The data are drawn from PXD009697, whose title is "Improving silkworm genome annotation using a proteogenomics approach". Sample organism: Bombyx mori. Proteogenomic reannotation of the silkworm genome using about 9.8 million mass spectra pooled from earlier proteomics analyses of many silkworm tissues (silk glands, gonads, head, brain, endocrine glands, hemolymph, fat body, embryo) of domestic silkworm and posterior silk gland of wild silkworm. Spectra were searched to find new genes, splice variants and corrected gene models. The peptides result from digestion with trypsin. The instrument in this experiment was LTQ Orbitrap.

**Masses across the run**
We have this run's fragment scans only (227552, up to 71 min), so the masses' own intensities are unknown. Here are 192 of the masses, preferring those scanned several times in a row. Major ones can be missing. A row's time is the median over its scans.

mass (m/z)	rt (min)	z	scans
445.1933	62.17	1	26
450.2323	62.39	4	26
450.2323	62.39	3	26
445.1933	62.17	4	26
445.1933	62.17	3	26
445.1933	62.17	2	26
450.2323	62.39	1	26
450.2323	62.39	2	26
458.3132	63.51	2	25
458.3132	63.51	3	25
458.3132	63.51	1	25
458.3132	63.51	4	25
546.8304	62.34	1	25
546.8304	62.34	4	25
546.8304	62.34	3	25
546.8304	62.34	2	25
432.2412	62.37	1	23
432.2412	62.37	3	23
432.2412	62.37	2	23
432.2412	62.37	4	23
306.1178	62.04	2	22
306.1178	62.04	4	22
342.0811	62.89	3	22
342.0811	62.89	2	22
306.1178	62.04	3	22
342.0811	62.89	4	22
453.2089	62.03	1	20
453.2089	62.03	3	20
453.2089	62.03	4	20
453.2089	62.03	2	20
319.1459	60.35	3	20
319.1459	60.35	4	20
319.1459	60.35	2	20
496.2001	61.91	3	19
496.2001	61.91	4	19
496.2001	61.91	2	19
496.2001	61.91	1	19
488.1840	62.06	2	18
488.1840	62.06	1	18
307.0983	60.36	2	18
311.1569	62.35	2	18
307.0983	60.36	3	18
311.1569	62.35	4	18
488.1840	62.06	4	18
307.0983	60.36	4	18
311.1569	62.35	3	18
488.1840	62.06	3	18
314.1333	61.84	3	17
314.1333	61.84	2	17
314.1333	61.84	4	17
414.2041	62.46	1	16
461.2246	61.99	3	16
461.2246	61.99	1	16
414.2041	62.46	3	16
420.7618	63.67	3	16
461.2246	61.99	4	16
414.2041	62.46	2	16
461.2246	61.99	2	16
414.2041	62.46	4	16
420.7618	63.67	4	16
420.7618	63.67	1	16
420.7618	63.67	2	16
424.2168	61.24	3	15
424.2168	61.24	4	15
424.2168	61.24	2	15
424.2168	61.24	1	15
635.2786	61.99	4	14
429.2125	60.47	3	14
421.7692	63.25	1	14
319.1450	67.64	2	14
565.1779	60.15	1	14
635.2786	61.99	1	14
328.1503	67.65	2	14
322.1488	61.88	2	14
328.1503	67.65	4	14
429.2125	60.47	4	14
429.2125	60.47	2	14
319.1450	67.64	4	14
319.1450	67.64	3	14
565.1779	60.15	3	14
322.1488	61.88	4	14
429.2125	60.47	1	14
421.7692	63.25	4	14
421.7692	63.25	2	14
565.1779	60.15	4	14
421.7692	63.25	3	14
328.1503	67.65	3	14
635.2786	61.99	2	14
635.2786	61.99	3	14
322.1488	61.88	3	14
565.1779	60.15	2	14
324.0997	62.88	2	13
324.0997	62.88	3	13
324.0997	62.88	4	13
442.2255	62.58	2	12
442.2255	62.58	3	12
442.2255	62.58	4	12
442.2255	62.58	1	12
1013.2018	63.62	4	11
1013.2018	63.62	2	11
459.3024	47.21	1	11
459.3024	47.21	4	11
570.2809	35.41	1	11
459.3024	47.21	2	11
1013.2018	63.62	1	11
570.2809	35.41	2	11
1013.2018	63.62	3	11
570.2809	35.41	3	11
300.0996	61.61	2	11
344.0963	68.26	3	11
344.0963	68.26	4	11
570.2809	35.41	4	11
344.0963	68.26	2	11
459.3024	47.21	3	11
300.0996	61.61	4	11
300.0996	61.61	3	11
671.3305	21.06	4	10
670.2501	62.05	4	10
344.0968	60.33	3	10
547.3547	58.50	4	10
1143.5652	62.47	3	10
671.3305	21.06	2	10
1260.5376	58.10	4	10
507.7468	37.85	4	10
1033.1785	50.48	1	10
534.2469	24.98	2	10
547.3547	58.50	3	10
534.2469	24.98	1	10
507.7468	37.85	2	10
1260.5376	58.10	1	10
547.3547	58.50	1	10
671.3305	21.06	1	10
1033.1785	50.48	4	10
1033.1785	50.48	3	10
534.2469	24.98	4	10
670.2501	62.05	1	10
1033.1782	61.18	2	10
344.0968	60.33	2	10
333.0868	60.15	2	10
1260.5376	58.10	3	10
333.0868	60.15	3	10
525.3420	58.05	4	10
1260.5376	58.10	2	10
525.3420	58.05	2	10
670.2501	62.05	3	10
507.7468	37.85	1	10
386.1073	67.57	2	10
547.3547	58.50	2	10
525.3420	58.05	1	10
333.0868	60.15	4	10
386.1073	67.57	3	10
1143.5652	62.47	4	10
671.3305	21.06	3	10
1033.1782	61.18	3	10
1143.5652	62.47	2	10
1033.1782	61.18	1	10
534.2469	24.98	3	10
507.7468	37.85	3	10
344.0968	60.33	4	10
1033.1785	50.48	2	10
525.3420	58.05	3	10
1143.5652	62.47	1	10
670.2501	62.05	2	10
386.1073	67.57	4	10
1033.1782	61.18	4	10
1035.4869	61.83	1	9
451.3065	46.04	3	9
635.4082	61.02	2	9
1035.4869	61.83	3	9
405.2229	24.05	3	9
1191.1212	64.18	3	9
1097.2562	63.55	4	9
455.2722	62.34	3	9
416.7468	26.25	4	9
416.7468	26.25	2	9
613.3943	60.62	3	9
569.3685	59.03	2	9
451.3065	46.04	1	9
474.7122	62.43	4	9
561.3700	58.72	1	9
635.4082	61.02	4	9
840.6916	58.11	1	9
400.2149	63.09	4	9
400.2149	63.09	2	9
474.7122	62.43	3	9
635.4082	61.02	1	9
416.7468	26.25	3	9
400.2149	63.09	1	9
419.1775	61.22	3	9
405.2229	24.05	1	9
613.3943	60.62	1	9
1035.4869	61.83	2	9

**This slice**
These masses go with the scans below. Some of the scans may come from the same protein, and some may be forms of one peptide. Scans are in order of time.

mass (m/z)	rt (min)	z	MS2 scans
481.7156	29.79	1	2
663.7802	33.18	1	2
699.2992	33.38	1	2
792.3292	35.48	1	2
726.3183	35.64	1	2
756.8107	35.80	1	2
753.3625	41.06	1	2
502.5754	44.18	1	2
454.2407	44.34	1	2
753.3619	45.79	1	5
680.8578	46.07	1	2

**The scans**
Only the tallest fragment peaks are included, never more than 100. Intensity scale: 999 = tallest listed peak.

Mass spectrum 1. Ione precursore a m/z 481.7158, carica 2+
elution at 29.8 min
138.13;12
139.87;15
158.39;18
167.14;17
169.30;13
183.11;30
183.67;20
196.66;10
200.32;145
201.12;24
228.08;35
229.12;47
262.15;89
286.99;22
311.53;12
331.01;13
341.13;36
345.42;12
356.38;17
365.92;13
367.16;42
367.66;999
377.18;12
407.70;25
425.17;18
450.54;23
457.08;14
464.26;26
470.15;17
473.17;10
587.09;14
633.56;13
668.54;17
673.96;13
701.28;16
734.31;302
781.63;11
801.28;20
Peak annotations:
262.15: y2+ +SR
377.18: y3+ +N[+0.9840]
734.31: y6+ +PC[+58.0055]V
367.66: y6++
425.17: y7++ +D
229.12: b2+ +ID
701.28: b6+
201.12: a2+
473.17: internal DPC[+58.0055]V
Likeliest peptide: IDPC[+58.0055]VN[+0.9840]SR (60%)

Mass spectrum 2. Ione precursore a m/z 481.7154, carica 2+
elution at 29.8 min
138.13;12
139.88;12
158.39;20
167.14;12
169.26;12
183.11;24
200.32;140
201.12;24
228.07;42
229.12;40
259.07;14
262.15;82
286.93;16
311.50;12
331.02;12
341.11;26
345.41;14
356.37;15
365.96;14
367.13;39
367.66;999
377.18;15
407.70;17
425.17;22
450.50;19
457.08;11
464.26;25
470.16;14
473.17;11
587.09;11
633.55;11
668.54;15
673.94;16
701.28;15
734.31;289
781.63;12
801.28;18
Peak annotations:
262.15: y2+ +SR
377.18: y3+ +N[+0.9840]
734.31: y6+ +PC[+58.0055]V
367.66: y6++
425.17: y7++ +D
229.12: b2+ +ID
701.28: b6+
201.12: a2+
259.07: internal PC[+58.0055]
473.17: internal DPC[+58.0055]V
Likeliest peptide: IDPC[+58.0055]VN[+0.9840]SR (65%)

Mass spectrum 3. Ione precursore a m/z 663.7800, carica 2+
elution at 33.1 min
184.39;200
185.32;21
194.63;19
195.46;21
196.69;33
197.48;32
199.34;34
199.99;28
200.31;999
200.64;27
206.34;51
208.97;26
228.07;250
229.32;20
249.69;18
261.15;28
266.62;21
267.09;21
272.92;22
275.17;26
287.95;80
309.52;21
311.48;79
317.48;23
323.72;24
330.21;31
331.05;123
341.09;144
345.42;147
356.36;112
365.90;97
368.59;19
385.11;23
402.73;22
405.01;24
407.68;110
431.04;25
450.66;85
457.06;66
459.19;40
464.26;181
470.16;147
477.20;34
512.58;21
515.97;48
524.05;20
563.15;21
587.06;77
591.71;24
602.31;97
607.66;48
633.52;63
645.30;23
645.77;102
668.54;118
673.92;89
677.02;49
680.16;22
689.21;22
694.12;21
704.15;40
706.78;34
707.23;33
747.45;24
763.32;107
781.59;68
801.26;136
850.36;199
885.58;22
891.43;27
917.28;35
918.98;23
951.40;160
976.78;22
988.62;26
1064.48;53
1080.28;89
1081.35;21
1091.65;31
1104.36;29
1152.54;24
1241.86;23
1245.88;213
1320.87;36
Peak annotations:
275.17: y3+ +AGK
602.31: y6+ +PTE
763.32: y7+ +C[+58.0055]
850.36: y8+ +S
951.40: y9+ +T
1064.48: y10+ +L
477.20: b4+
459.19: b4-H2O+
707.23: b6-H2O+
Likeliest peptide: C[+58.0055]TLTSC[+58.0055]PTEAGK (90%)

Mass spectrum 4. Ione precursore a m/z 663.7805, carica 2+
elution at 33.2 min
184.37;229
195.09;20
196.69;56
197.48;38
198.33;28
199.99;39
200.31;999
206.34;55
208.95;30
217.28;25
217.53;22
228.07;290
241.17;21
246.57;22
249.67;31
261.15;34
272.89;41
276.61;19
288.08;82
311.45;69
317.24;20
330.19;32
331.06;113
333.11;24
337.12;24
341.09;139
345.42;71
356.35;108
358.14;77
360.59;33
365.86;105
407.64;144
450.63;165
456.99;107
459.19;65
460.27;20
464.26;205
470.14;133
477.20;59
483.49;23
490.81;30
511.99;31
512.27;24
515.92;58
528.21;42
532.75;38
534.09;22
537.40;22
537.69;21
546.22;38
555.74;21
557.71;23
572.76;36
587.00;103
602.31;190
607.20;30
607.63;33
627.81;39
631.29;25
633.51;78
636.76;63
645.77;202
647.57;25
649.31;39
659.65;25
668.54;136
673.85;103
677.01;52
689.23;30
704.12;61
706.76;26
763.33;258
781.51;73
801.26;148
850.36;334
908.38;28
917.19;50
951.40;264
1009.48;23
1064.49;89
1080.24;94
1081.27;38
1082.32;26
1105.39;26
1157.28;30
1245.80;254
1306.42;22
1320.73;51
The same precursor as scan 3 and at about the same time. Recurring here: scan 3's b4+, y6+, y7+, y8+, y9+ and y10+.
Peak annotations:
602.31: y6+
763.33: y7+ +C[+58.0055]
850.36: y8+ +S
951.40: y9+ +T
1064.49: y10+ +L
532.75: y10++
477.20: b4+
358.14: b3-H2O+
459.19: b4-H2O+
546.22: b5-H2O+
Likeliest peptide: C[+58.0055]TLTSC[+58.0055]PTEAGK (90%)

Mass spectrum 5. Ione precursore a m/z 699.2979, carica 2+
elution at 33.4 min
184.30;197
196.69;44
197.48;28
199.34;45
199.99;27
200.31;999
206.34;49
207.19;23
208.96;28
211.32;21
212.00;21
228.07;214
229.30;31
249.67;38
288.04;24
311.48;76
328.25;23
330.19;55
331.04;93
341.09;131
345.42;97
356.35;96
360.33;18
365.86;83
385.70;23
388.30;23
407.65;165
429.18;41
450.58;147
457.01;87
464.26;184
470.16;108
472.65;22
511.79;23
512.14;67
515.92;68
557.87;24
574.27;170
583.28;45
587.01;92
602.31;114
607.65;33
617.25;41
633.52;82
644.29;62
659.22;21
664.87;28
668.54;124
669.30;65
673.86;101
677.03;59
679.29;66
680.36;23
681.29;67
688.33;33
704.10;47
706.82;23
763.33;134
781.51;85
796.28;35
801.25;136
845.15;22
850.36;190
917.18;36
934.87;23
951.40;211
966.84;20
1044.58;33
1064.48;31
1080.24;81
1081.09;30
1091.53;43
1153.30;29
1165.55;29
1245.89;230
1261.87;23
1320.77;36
Relative to scan 4, the neutral mass is about 71.03 Da heavier. Recurring here: that scan's y6+, y7+, y8+, y9+ and y10+.
Peak annotations:
602.31: y6+
763.33: y7+ +C[+58.0055]
850.36: y8+ +S
951.40: y9+ +T
1064.48: y10+ +L
1165.55: y11+ +T
583.28: y11++
796.28: b7+
574.27: y11-H2O++
429.18: b4-H2O+
617.25: b6-H2O+
Likeliest peptide: AC[+58.0055]TLTSC[+58.0055]PTEAGK (75%)

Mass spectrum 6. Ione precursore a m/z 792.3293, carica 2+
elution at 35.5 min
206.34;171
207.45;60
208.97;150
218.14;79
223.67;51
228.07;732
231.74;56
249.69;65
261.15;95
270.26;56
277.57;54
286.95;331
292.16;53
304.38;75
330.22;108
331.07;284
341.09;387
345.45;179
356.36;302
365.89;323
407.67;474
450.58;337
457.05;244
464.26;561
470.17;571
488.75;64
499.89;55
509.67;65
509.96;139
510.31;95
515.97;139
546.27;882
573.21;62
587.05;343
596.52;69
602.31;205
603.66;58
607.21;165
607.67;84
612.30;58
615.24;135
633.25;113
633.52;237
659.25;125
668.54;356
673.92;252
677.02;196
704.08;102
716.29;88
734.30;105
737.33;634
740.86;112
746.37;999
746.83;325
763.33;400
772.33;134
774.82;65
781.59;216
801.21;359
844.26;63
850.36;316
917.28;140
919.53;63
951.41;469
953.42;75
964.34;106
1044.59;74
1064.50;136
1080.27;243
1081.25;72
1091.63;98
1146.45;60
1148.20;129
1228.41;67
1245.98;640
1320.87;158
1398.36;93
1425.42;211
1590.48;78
Compared with scan 4, the neutral mass is about 257.10 Da heavier. Recurring here: scan 4's y6+, y7+, y8+, y9+ and y10+. Shifted by that mass: scan 4's b4+ to 734.30 (b7+ here).
Peak annotations:
602.31: y6+
763.33: y7+ +C[+58.0055]
850.36: y8+ +S
951.41: y9+ +T
1064.50: y10+ +L
633.25: b6+
734.30: b7+ +T
615.24: b6-H2O+
716.29: b7-H2O+
964.34: b9-H2O+
Likeliest peptide: ADAC[+58.0055]TLTSC[+58.0055]PTEAGK (80%)

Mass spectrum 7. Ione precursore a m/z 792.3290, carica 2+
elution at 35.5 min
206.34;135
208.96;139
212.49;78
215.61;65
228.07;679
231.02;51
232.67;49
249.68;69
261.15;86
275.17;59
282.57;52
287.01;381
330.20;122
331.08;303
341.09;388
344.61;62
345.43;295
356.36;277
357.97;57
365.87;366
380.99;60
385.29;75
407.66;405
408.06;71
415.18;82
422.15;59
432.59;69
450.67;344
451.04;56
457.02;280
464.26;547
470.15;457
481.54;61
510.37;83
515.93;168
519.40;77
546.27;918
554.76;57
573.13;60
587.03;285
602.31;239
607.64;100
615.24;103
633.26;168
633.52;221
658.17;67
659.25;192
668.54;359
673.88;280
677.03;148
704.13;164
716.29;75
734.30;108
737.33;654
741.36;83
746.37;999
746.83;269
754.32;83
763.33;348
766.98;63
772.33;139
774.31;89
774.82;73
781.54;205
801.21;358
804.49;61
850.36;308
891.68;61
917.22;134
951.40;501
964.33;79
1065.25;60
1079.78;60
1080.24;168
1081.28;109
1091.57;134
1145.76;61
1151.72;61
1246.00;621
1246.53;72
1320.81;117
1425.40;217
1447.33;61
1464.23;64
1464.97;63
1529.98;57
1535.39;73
Relative to scan 4, this peptide measures about 257.10 Da heavier. The peaks in common include that scan's y6+, y7+, y8+ and y9+. Shifted by that mass: that scan's b4+ to 734.30 (b7+ here).
Peak annotations:
275.17: y3+ +AGK
602.31: y6+ +PTE
763.33: y7+ +C[+58.0055]
850.36: y8+ +S
951.40: y9+ +T
633.26: b6+
734.30: b7+ +T
615.24: b6-H2O+
716.29: b7-H2O+
964.33: b9-H2O+
Likeliest peptide: ADAC[+58.0055]TLTSC[+58.0055]PTEAGK (70%)

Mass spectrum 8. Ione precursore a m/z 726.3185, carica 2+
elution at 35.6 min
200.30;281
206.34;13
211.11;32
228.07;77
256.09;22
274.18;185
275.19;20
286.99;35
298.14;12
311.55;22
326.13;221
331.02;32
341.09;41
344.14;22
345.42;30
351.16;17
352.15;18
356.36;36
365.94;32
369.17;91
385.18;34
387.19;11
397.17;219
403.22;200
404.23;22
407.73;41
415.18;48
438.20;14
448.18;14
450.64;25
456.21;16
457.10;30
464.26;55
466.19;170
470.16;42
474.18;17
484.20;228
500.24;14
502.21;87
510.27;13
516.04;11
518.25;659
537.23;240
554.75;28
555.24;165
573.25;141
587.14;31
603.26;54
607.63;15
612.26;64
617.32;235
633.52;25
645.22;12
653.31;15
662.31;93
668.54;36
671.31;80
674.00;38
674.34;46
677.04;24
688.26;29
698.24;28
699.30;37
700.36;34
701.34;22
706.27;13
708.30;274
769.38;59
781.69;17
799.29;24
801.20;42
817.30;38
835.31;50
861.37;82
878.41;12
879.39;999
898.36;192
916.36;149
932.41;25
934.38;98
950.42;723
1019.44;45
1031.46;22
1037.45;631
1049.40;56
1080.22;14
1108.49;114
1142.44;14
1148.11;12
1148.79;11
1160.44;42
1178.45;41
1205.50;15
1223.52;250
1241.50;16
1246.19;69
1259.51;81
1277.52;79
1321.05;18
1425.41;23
Peak annotations:
518.25: y4+
617.32: y5+ +V
879.39: y7+ +C[+58.0055]T
950.42: y8+ +A
1037.45: y9+ +S
1108.49: y10+ +A
554.75: y10++
1223.52: y11+ +D
612.26: y11++
344.14: b3+ +EVD
415.18: b4+ +A
502.21: b5+ +S
573.25: b6+ +A
835.31: b8+ +C[+58.0055]T
934.38: b9+ +V
1049.40: b10+ +N[+0.9840]
1178.45: b11+ +E
1277.52: b12+ +V
500.24: y4-H2O+
700.36: y6-H2O+
701.34: y6-NH3+
861.37: y7-H2O+
932.41: y8-H2O+
1019.44: y9-H2O+
1205.50: y11-H2O+
603.26: y11-H2O++
211.11: b2-H2O+
326.13: b3-H2O+
397.17: b4-H2O+
484.20: b5-H2O+
555.24: b6-H2O+
817.30: b8-H2O+
916.36: b9-H2O+
1160.44: b11-H2O+
1259.51: b12-H2O+
387.19: a4+
Likeliest peptide: EVDASAC[+58.0055]TVN[+0.9840]EVR (90%)

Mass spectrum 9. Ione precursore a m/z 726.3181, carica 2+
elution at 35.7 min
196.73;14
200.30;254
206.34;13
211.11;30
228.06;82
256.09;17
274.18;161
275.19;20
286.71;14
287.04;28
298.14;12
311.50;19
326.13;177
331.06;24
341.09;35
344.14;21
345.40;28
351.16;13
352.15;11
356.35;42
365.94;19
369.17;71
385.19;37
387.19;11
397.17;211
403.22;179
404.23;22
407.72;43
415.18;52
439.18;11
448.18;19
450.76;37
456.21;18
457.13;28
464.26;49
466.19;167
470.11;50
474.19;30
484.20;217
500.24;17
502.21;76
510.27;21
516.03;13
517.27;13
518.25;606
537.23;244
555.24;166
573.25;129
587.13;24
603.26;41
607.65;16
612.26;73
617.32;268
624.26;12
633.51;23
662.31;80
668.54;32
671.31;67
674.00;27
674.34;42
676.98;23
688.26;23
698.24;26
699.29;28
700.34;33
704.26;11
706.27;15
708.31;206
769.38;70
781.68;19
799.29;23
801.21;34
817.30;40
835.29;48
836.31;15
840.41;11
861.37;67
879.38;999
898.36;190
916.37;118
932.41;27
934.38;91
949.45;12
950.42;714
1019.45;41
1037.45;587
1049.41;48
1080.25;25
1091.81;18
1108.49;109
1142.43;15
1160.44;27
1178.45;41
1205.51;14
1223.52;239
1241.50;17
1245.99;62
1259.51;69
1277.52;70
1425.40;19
The same precursor as scan 8 and at about the same time. The peaks in common include that scan's y4+, y5+, y7+, y8+, y9+, y10+, y11+ and y11++.
Peak annotations:
518.25: y4+
617.32: y5+ +V
879.38: y7+ +C[+58.0055]T
950.42: y8+ +A
1037.45: y9+ +S
1108.49: y10+ +A
1223.52: y11+ +D
612.26: y11++
344.14: b3+ +EVD
415.18: b4+ +A
502.21: b5+ +S
573.25: b6+ +A
934.38: b9+ +C[+58.0055]TV
1049.41: b10+ +N[+0.9840]
1178.45: b11+ +E
1277.52: b12+ +V
500.24: y4-H2O+
861.37: y7-H2O+
932.41: y8-H2O+
1019.45: y9-H2O+
1205.51: y11-H2O+
603.26: y11-H2O++
211.11: b2-H2O+
326.13: b3-H2O+
397.17: b4-H2O+
484.20: b5-H2O+
555.24: b6-H2O+
817.30: b8-H2O+
916.37: b9-H2O+
1160.44: b11-H2O+
1259.51: b12-H2O+
387.19: a4+
Likeliest peptide: EVDASAC[+58.0055]TVN[+0.9840]EVR (90%)

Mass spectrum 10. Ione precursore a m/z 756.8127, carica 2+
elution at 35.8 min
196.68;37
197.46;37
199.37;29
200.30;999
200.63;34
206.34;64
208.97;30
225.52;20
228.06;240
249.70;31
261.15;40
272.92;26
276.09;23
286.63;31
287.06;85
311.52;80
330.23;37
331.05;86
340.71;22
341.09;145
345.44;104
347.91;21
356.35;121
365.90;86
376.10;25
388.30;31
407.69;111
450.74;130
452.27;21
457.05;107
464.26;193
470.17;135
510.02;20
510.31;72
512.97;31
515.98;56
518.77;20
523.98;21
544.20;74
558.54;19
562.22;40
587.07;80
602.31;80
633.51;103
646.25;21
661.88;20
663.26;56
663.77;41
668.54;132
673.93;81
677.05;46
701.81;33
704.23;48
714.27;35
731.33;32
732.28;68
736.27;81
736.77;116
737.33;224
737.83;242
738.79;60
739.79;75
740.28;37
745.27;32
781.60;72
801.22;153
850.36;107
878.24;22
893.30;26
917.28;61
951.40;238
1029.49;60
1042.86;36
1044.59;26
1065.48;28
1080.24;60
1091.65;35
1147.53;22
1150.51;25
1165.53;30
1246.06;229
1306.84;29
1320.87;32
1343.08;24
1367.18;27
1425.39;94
Compared with scan 4, the neutral mass is about 186.06 Da heavier. Shared peaks include scan 4's y6+, y8+ and y9+. Moved by the same mass: that scan's b4+ to 663.26 (b6+ here).
Peak annotations:
602.31: y6+
850.36: y8+ +SC[+58.0055]
951.40: y9+ +T
1165.53: y11+ +TL
663.77: y12++ +C[+58.0055]
562.22: b5+
663.26: b6+ +T
1147.53: y11-H2O+
544.20: b5-H2O+
732.28: b7-H2O+
893.30: b8-H2O+
Likeliest peptide: DAC[+58.0055]TLTSC[+58.0055]PTEAGK (65%)

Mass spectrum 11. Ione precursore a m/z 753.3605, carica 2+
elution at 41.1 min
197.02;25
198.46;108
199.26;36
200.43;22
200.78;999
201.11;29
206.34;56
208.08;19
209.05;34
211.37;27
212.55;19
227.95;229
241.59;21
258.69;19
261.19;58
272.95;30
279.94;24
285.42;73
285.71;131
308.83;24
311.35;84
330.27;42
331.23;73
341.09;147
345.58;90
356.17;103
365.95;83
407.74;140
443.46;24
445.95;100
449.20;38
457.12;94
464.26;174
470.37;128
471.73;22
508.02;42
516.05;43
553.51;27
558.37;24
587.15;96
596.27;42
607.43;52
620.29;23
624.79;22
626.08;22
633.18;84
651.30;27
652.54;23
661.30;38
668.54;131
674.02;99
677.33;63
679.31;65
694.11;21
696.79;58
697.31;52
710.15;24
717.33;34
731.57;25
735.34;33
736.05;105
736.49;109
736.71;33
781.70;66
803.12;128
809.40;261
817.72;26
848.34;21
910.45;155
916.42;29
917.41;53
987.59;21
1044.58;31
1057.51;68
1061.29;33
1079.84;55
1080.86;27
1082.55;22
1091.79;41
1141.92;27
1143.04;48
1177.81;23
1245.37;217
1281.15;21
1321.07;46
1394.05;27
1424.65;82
Peak annotations: none
Likeliest peptide: no peptide assigned

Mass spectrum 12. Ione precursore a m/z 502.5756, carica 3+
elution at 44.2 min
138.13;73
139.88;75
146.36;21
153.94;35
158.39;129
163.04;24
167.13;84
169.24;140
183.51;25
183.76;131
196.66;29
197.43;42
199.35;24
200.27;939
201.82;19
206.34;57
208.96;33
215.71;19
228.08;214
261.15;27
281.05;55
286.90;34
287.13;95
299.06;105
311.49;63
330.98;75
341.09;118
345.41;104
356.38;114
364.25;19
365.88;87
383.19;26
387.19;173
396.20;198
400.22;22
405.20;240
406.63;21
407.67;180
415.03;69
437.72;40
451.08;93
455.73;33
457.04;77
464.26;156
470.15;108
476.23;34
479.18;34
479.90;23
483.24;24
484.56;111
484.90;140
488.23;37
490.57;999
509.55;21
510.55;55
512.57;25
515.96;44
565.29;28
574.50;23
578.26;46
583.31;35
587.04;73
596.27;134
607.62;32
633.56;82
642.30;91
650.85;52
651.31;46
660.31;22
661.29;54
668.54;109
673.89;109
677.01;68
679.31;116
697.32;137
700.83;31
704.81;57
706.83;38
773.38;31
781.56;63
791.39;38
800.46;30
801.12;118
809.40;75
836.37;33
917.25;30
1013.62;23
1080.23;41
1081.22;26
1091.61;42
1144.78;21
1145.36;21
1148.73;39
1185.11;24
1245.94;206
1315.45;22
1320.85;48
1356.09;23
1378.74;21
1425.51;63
Peak annotations:
583.31: y5+
809.40: y7+ +PQ[Deamidated]
405.20: y7++
455.73: y8++ +T
660.31: y11++ +FDF
596.27: b5+
697.32: b6+ +T
565.29: y5-H2O+
791.39: y7-H2O+
396.20: y7-H2O++
651.31: y11-H2O++
578.26: b5-H2O+
679.31: b6-H2O+
Likeliest peptide: VSFDFTPQ[Deamidated]FSTTK (55%)

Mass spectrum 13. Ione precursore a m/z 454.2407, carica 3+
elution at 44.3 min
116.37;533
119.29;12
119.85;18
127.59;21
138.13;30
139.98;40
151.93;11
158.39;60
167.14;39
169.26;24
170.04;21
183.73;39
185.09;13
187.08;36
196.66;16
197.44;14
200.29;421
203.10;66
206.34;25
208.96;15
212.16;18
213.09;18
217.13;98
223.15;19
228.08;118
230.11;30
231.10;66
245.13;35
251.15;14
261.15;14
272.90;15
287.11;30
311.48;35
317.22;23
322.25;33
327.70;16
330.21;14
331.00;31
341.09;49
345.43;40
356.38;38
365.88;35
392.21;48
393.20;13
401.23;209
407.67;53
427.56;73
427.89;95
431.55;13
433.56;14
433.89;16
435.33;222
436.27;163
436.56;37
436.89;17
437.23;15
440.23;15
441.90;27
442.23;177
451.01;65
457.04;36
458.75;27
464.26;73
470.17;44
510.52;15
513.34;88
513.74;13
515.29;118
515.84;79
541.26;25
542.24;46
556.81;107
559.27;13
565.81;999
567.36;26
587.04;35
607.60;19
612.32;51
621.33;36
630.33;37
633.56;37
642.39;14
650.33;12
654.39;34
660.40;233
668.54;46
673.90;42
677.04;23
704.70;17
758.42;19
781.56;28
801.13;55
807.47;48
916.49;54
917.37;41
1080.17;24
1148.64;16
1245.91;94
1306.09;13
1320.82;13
Peak annotations:
317.22: y3+ +IGK
567.36: y5+ +LH
654.39: y6+ +S
327.70: y6++
401.23: y7++ +F
916.49: y8+ +D
458.75: y8++
515.29: y9++ +L
565.81: y10++ +T
630.33: y11++ +Q[Deamidated]
231.10: b2+ +TQ[Deamidated]
556.81: y10-H2O++
621.33: y11-H2O++
213.09: b2-H2O+
542.24: b5-H2O+
513.74: b9-H2O++
203.10: a2+
Likeliest peptide: TQ[Deamidated]TLDFSLHIGK (98%)

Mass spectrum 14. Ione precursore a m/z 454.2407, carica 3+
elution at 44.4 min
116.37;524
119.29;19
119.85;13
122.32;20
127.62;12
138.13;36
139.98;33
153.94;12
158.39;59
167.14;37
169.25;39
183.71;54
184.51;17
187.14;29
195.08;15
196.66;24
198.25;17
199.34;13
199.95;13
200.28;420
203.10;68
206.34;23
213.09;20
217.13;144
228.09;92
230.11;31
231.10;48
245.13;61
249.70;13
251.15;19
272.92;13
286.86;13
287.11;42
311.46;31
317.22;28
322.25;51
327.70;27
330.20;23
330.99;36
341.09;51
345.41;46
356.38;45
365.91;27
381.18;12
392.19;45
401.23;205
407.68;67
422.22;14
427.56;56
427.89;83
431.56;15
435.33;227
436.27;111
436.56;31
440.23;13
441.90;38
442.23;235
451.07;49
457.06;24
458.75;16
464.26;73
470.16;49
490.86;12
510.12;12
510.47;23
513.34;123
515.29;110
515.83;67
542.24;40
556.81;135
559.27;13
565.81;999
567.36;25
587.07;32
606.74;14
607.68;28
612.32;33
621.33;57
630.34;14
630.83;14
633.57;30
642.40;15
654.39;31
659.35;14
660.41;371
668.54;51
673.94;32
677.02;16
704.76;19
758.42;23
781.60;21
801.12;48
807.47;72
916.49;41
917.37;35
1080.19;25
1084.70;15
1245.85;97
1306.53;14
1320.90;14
The same precursor as scan 13 and at about the same time. The peaks in common include that scan's y5+, y6+, y6++, y7++, y8+, y8++, y9++ and y10++.
Peak annotations:
317.22: y3+ +IGK
567.36: y5+ +LH
654.39: y6+ +S
327.70: y6++
401.23: y7++ +F
916.49: y8+ +D
458.75: y8++
515.29: y9++ +L
565.81: y10++ +T
231.10: b2+ +TQ[Deamidated]
556.81: y10-H2O++
621.33: y11-H2O++
213.09: b2-H2O+
542.24: b5-H2O+
203.10: a2+
Likeliest peptide: TQ[Deamidated]TLDFSLHIGK (98%)

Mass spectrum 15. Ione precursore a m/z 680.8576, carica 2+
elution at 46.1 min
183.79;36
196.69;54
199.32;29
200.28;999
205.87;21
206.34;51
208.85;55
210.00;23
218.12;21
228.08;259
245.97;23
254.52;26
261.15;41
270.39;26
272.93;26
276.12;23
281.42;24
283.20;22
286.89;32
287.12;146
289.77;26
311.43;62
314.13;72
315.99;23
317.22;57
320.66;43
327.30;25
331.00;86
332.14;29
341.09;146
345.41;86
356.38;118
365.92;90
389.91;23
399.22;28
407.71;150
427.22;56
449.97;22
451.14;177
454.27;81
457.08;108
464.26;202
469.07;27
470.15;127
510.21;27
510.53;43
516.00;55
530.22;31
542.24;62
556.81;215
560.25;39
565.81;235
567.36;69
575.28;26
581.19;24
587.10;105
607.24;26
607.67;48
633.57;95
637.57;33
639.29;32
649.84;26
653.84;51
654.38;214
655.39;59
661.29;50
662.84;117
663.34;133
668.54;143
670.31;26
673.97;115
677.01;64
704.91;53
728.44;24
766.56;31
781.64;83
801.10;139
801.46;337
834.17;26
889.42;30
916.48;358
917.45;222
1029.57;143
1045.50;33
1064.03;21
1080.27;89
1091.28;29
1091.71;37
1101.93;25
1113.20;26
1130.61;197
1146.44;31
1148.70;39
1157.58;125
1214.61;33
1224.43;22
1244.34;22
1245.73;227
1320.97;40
The same neutral mass as scan 13, in a different charge state, but 2 min later. Recurring here: scan 13's y3+, y5+, y8+ and y10++.
Peak annotations:
317.22: y3+ +IGK
454.27: y4+ +H
567.36: y5+ +L
801.46: y7+ +FS
916.48: y8+ +D
1029.57: y9+ +L
1130.61: y10+ +T
565.81: y10++
332.14: b3+ +TQ[Deamidated]T
560.25: b5+ +LD
1157.58: b10+
556.81: y10-H2O++
314.13: b3-H2O+
427.22: b4-H2O+
542.24: b5-H2O+
889.42: b8-H2O+
Likeliest peptide: TQ[Deamidated]TLDFSLHIGK (98%)

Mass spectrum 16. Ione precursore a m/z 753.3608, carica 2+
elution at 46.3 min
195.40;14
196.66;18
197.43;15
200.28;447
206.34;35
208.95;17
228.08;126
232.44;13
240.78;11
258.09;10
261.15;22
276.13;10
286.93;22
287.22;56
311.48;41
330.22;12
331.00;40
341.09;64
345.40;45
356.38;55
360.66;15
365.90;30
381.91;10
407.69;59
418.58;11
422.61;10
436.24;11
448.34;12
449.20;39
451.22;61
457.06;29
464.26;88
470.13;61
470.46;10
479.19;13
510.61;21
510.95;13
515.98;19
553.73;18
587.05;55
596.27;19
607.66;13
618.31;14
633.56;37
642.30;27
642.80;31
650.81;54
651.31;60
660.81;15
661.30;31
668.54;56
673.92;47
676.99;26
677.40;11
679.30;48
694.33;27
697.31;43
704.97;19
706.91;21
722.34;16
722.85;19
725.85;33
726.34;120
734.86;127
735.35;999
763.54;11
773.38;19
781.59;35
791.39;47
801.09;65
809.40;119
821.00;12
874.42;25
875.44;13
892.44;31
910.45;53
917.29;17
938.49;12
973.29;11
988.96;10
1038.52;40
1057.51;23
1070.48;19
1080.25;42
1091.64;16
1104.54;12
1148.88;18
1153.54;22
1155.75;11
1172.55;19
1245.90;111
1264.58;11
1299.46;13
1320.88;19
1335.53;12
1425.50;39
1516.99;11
Peak annotations:
436.24: y4+
809.40: y7+ +PQ[Deamidated]F
910.45: y8+ +T
1057.51: y9+ +F
1172.55: y10+ +D
449.20: b4+
596.27: b5+ +F
697.31: b6+ +T
1070.48: b9+ +PQ[Deamidated]F
791.39: y7-H2O+
892.44: y8-H2O+
651.31: y11-H2O++
679.30: b6-H2O+
Likeliest peptide: VSFDFTPQ[Deamidated]FSTTK (45%)

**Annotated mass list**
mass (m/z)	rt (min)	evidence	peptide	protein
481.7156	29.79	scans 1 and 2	IDPC[+58.0055]VN[+0.9840]SR (uncertain)	NPC2a, if the peptide is right
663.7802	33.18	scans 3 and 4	C[+58.0055]TLTSC[+58.0055]PTEAGK	NPC2a
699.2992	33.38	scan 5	AC[+58.0055]TLTSC[+58.0055]PTEAGK (uncertain)	NPC2a, if the peptide is right
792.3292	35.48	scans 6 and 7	ADAC[+58.0055]TLTSC[+58.0055]PTEAGK (uncertain)	NPC2a, if the peptide is right
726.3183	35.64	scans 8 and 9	EVDASAC[+58.0055]TVN[+0.9840]EVR	NPC2a
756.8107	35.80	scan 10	DAC[+58.0055]TLTSC[+58.0055]PTEAGK (uncertain)	NPC2a, if the peptide is right
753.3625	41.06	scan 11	no label	-
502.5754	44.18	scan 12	VSFDFTPQ[Deamidated]FSTTK (uncertain)	NPC2a, if the peptide is right
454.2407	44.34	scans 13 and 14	TQ[Deamidated]TLDFSLHIGK	NPC2a
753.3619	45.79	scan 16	VSFDFTPQ[Deamidated]FSTTK (only a guess)	NPC2a, if the peptide is right
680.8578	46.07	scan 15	TQ[Deamidated]TLDFSLHIGK	NPC2a

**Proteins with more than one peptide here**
- Scans 3, 4, 8, 9, 13, 14 and 15: 3 peptides of Niemann-Pick disease type-C2 like protein (NPC2a, Q69FX2). These scans cover residues 30-42 and 99-122 of its 154 residues. Scans 1, 2, 5, 6, 7, 10, 12 and 16 may belong here too.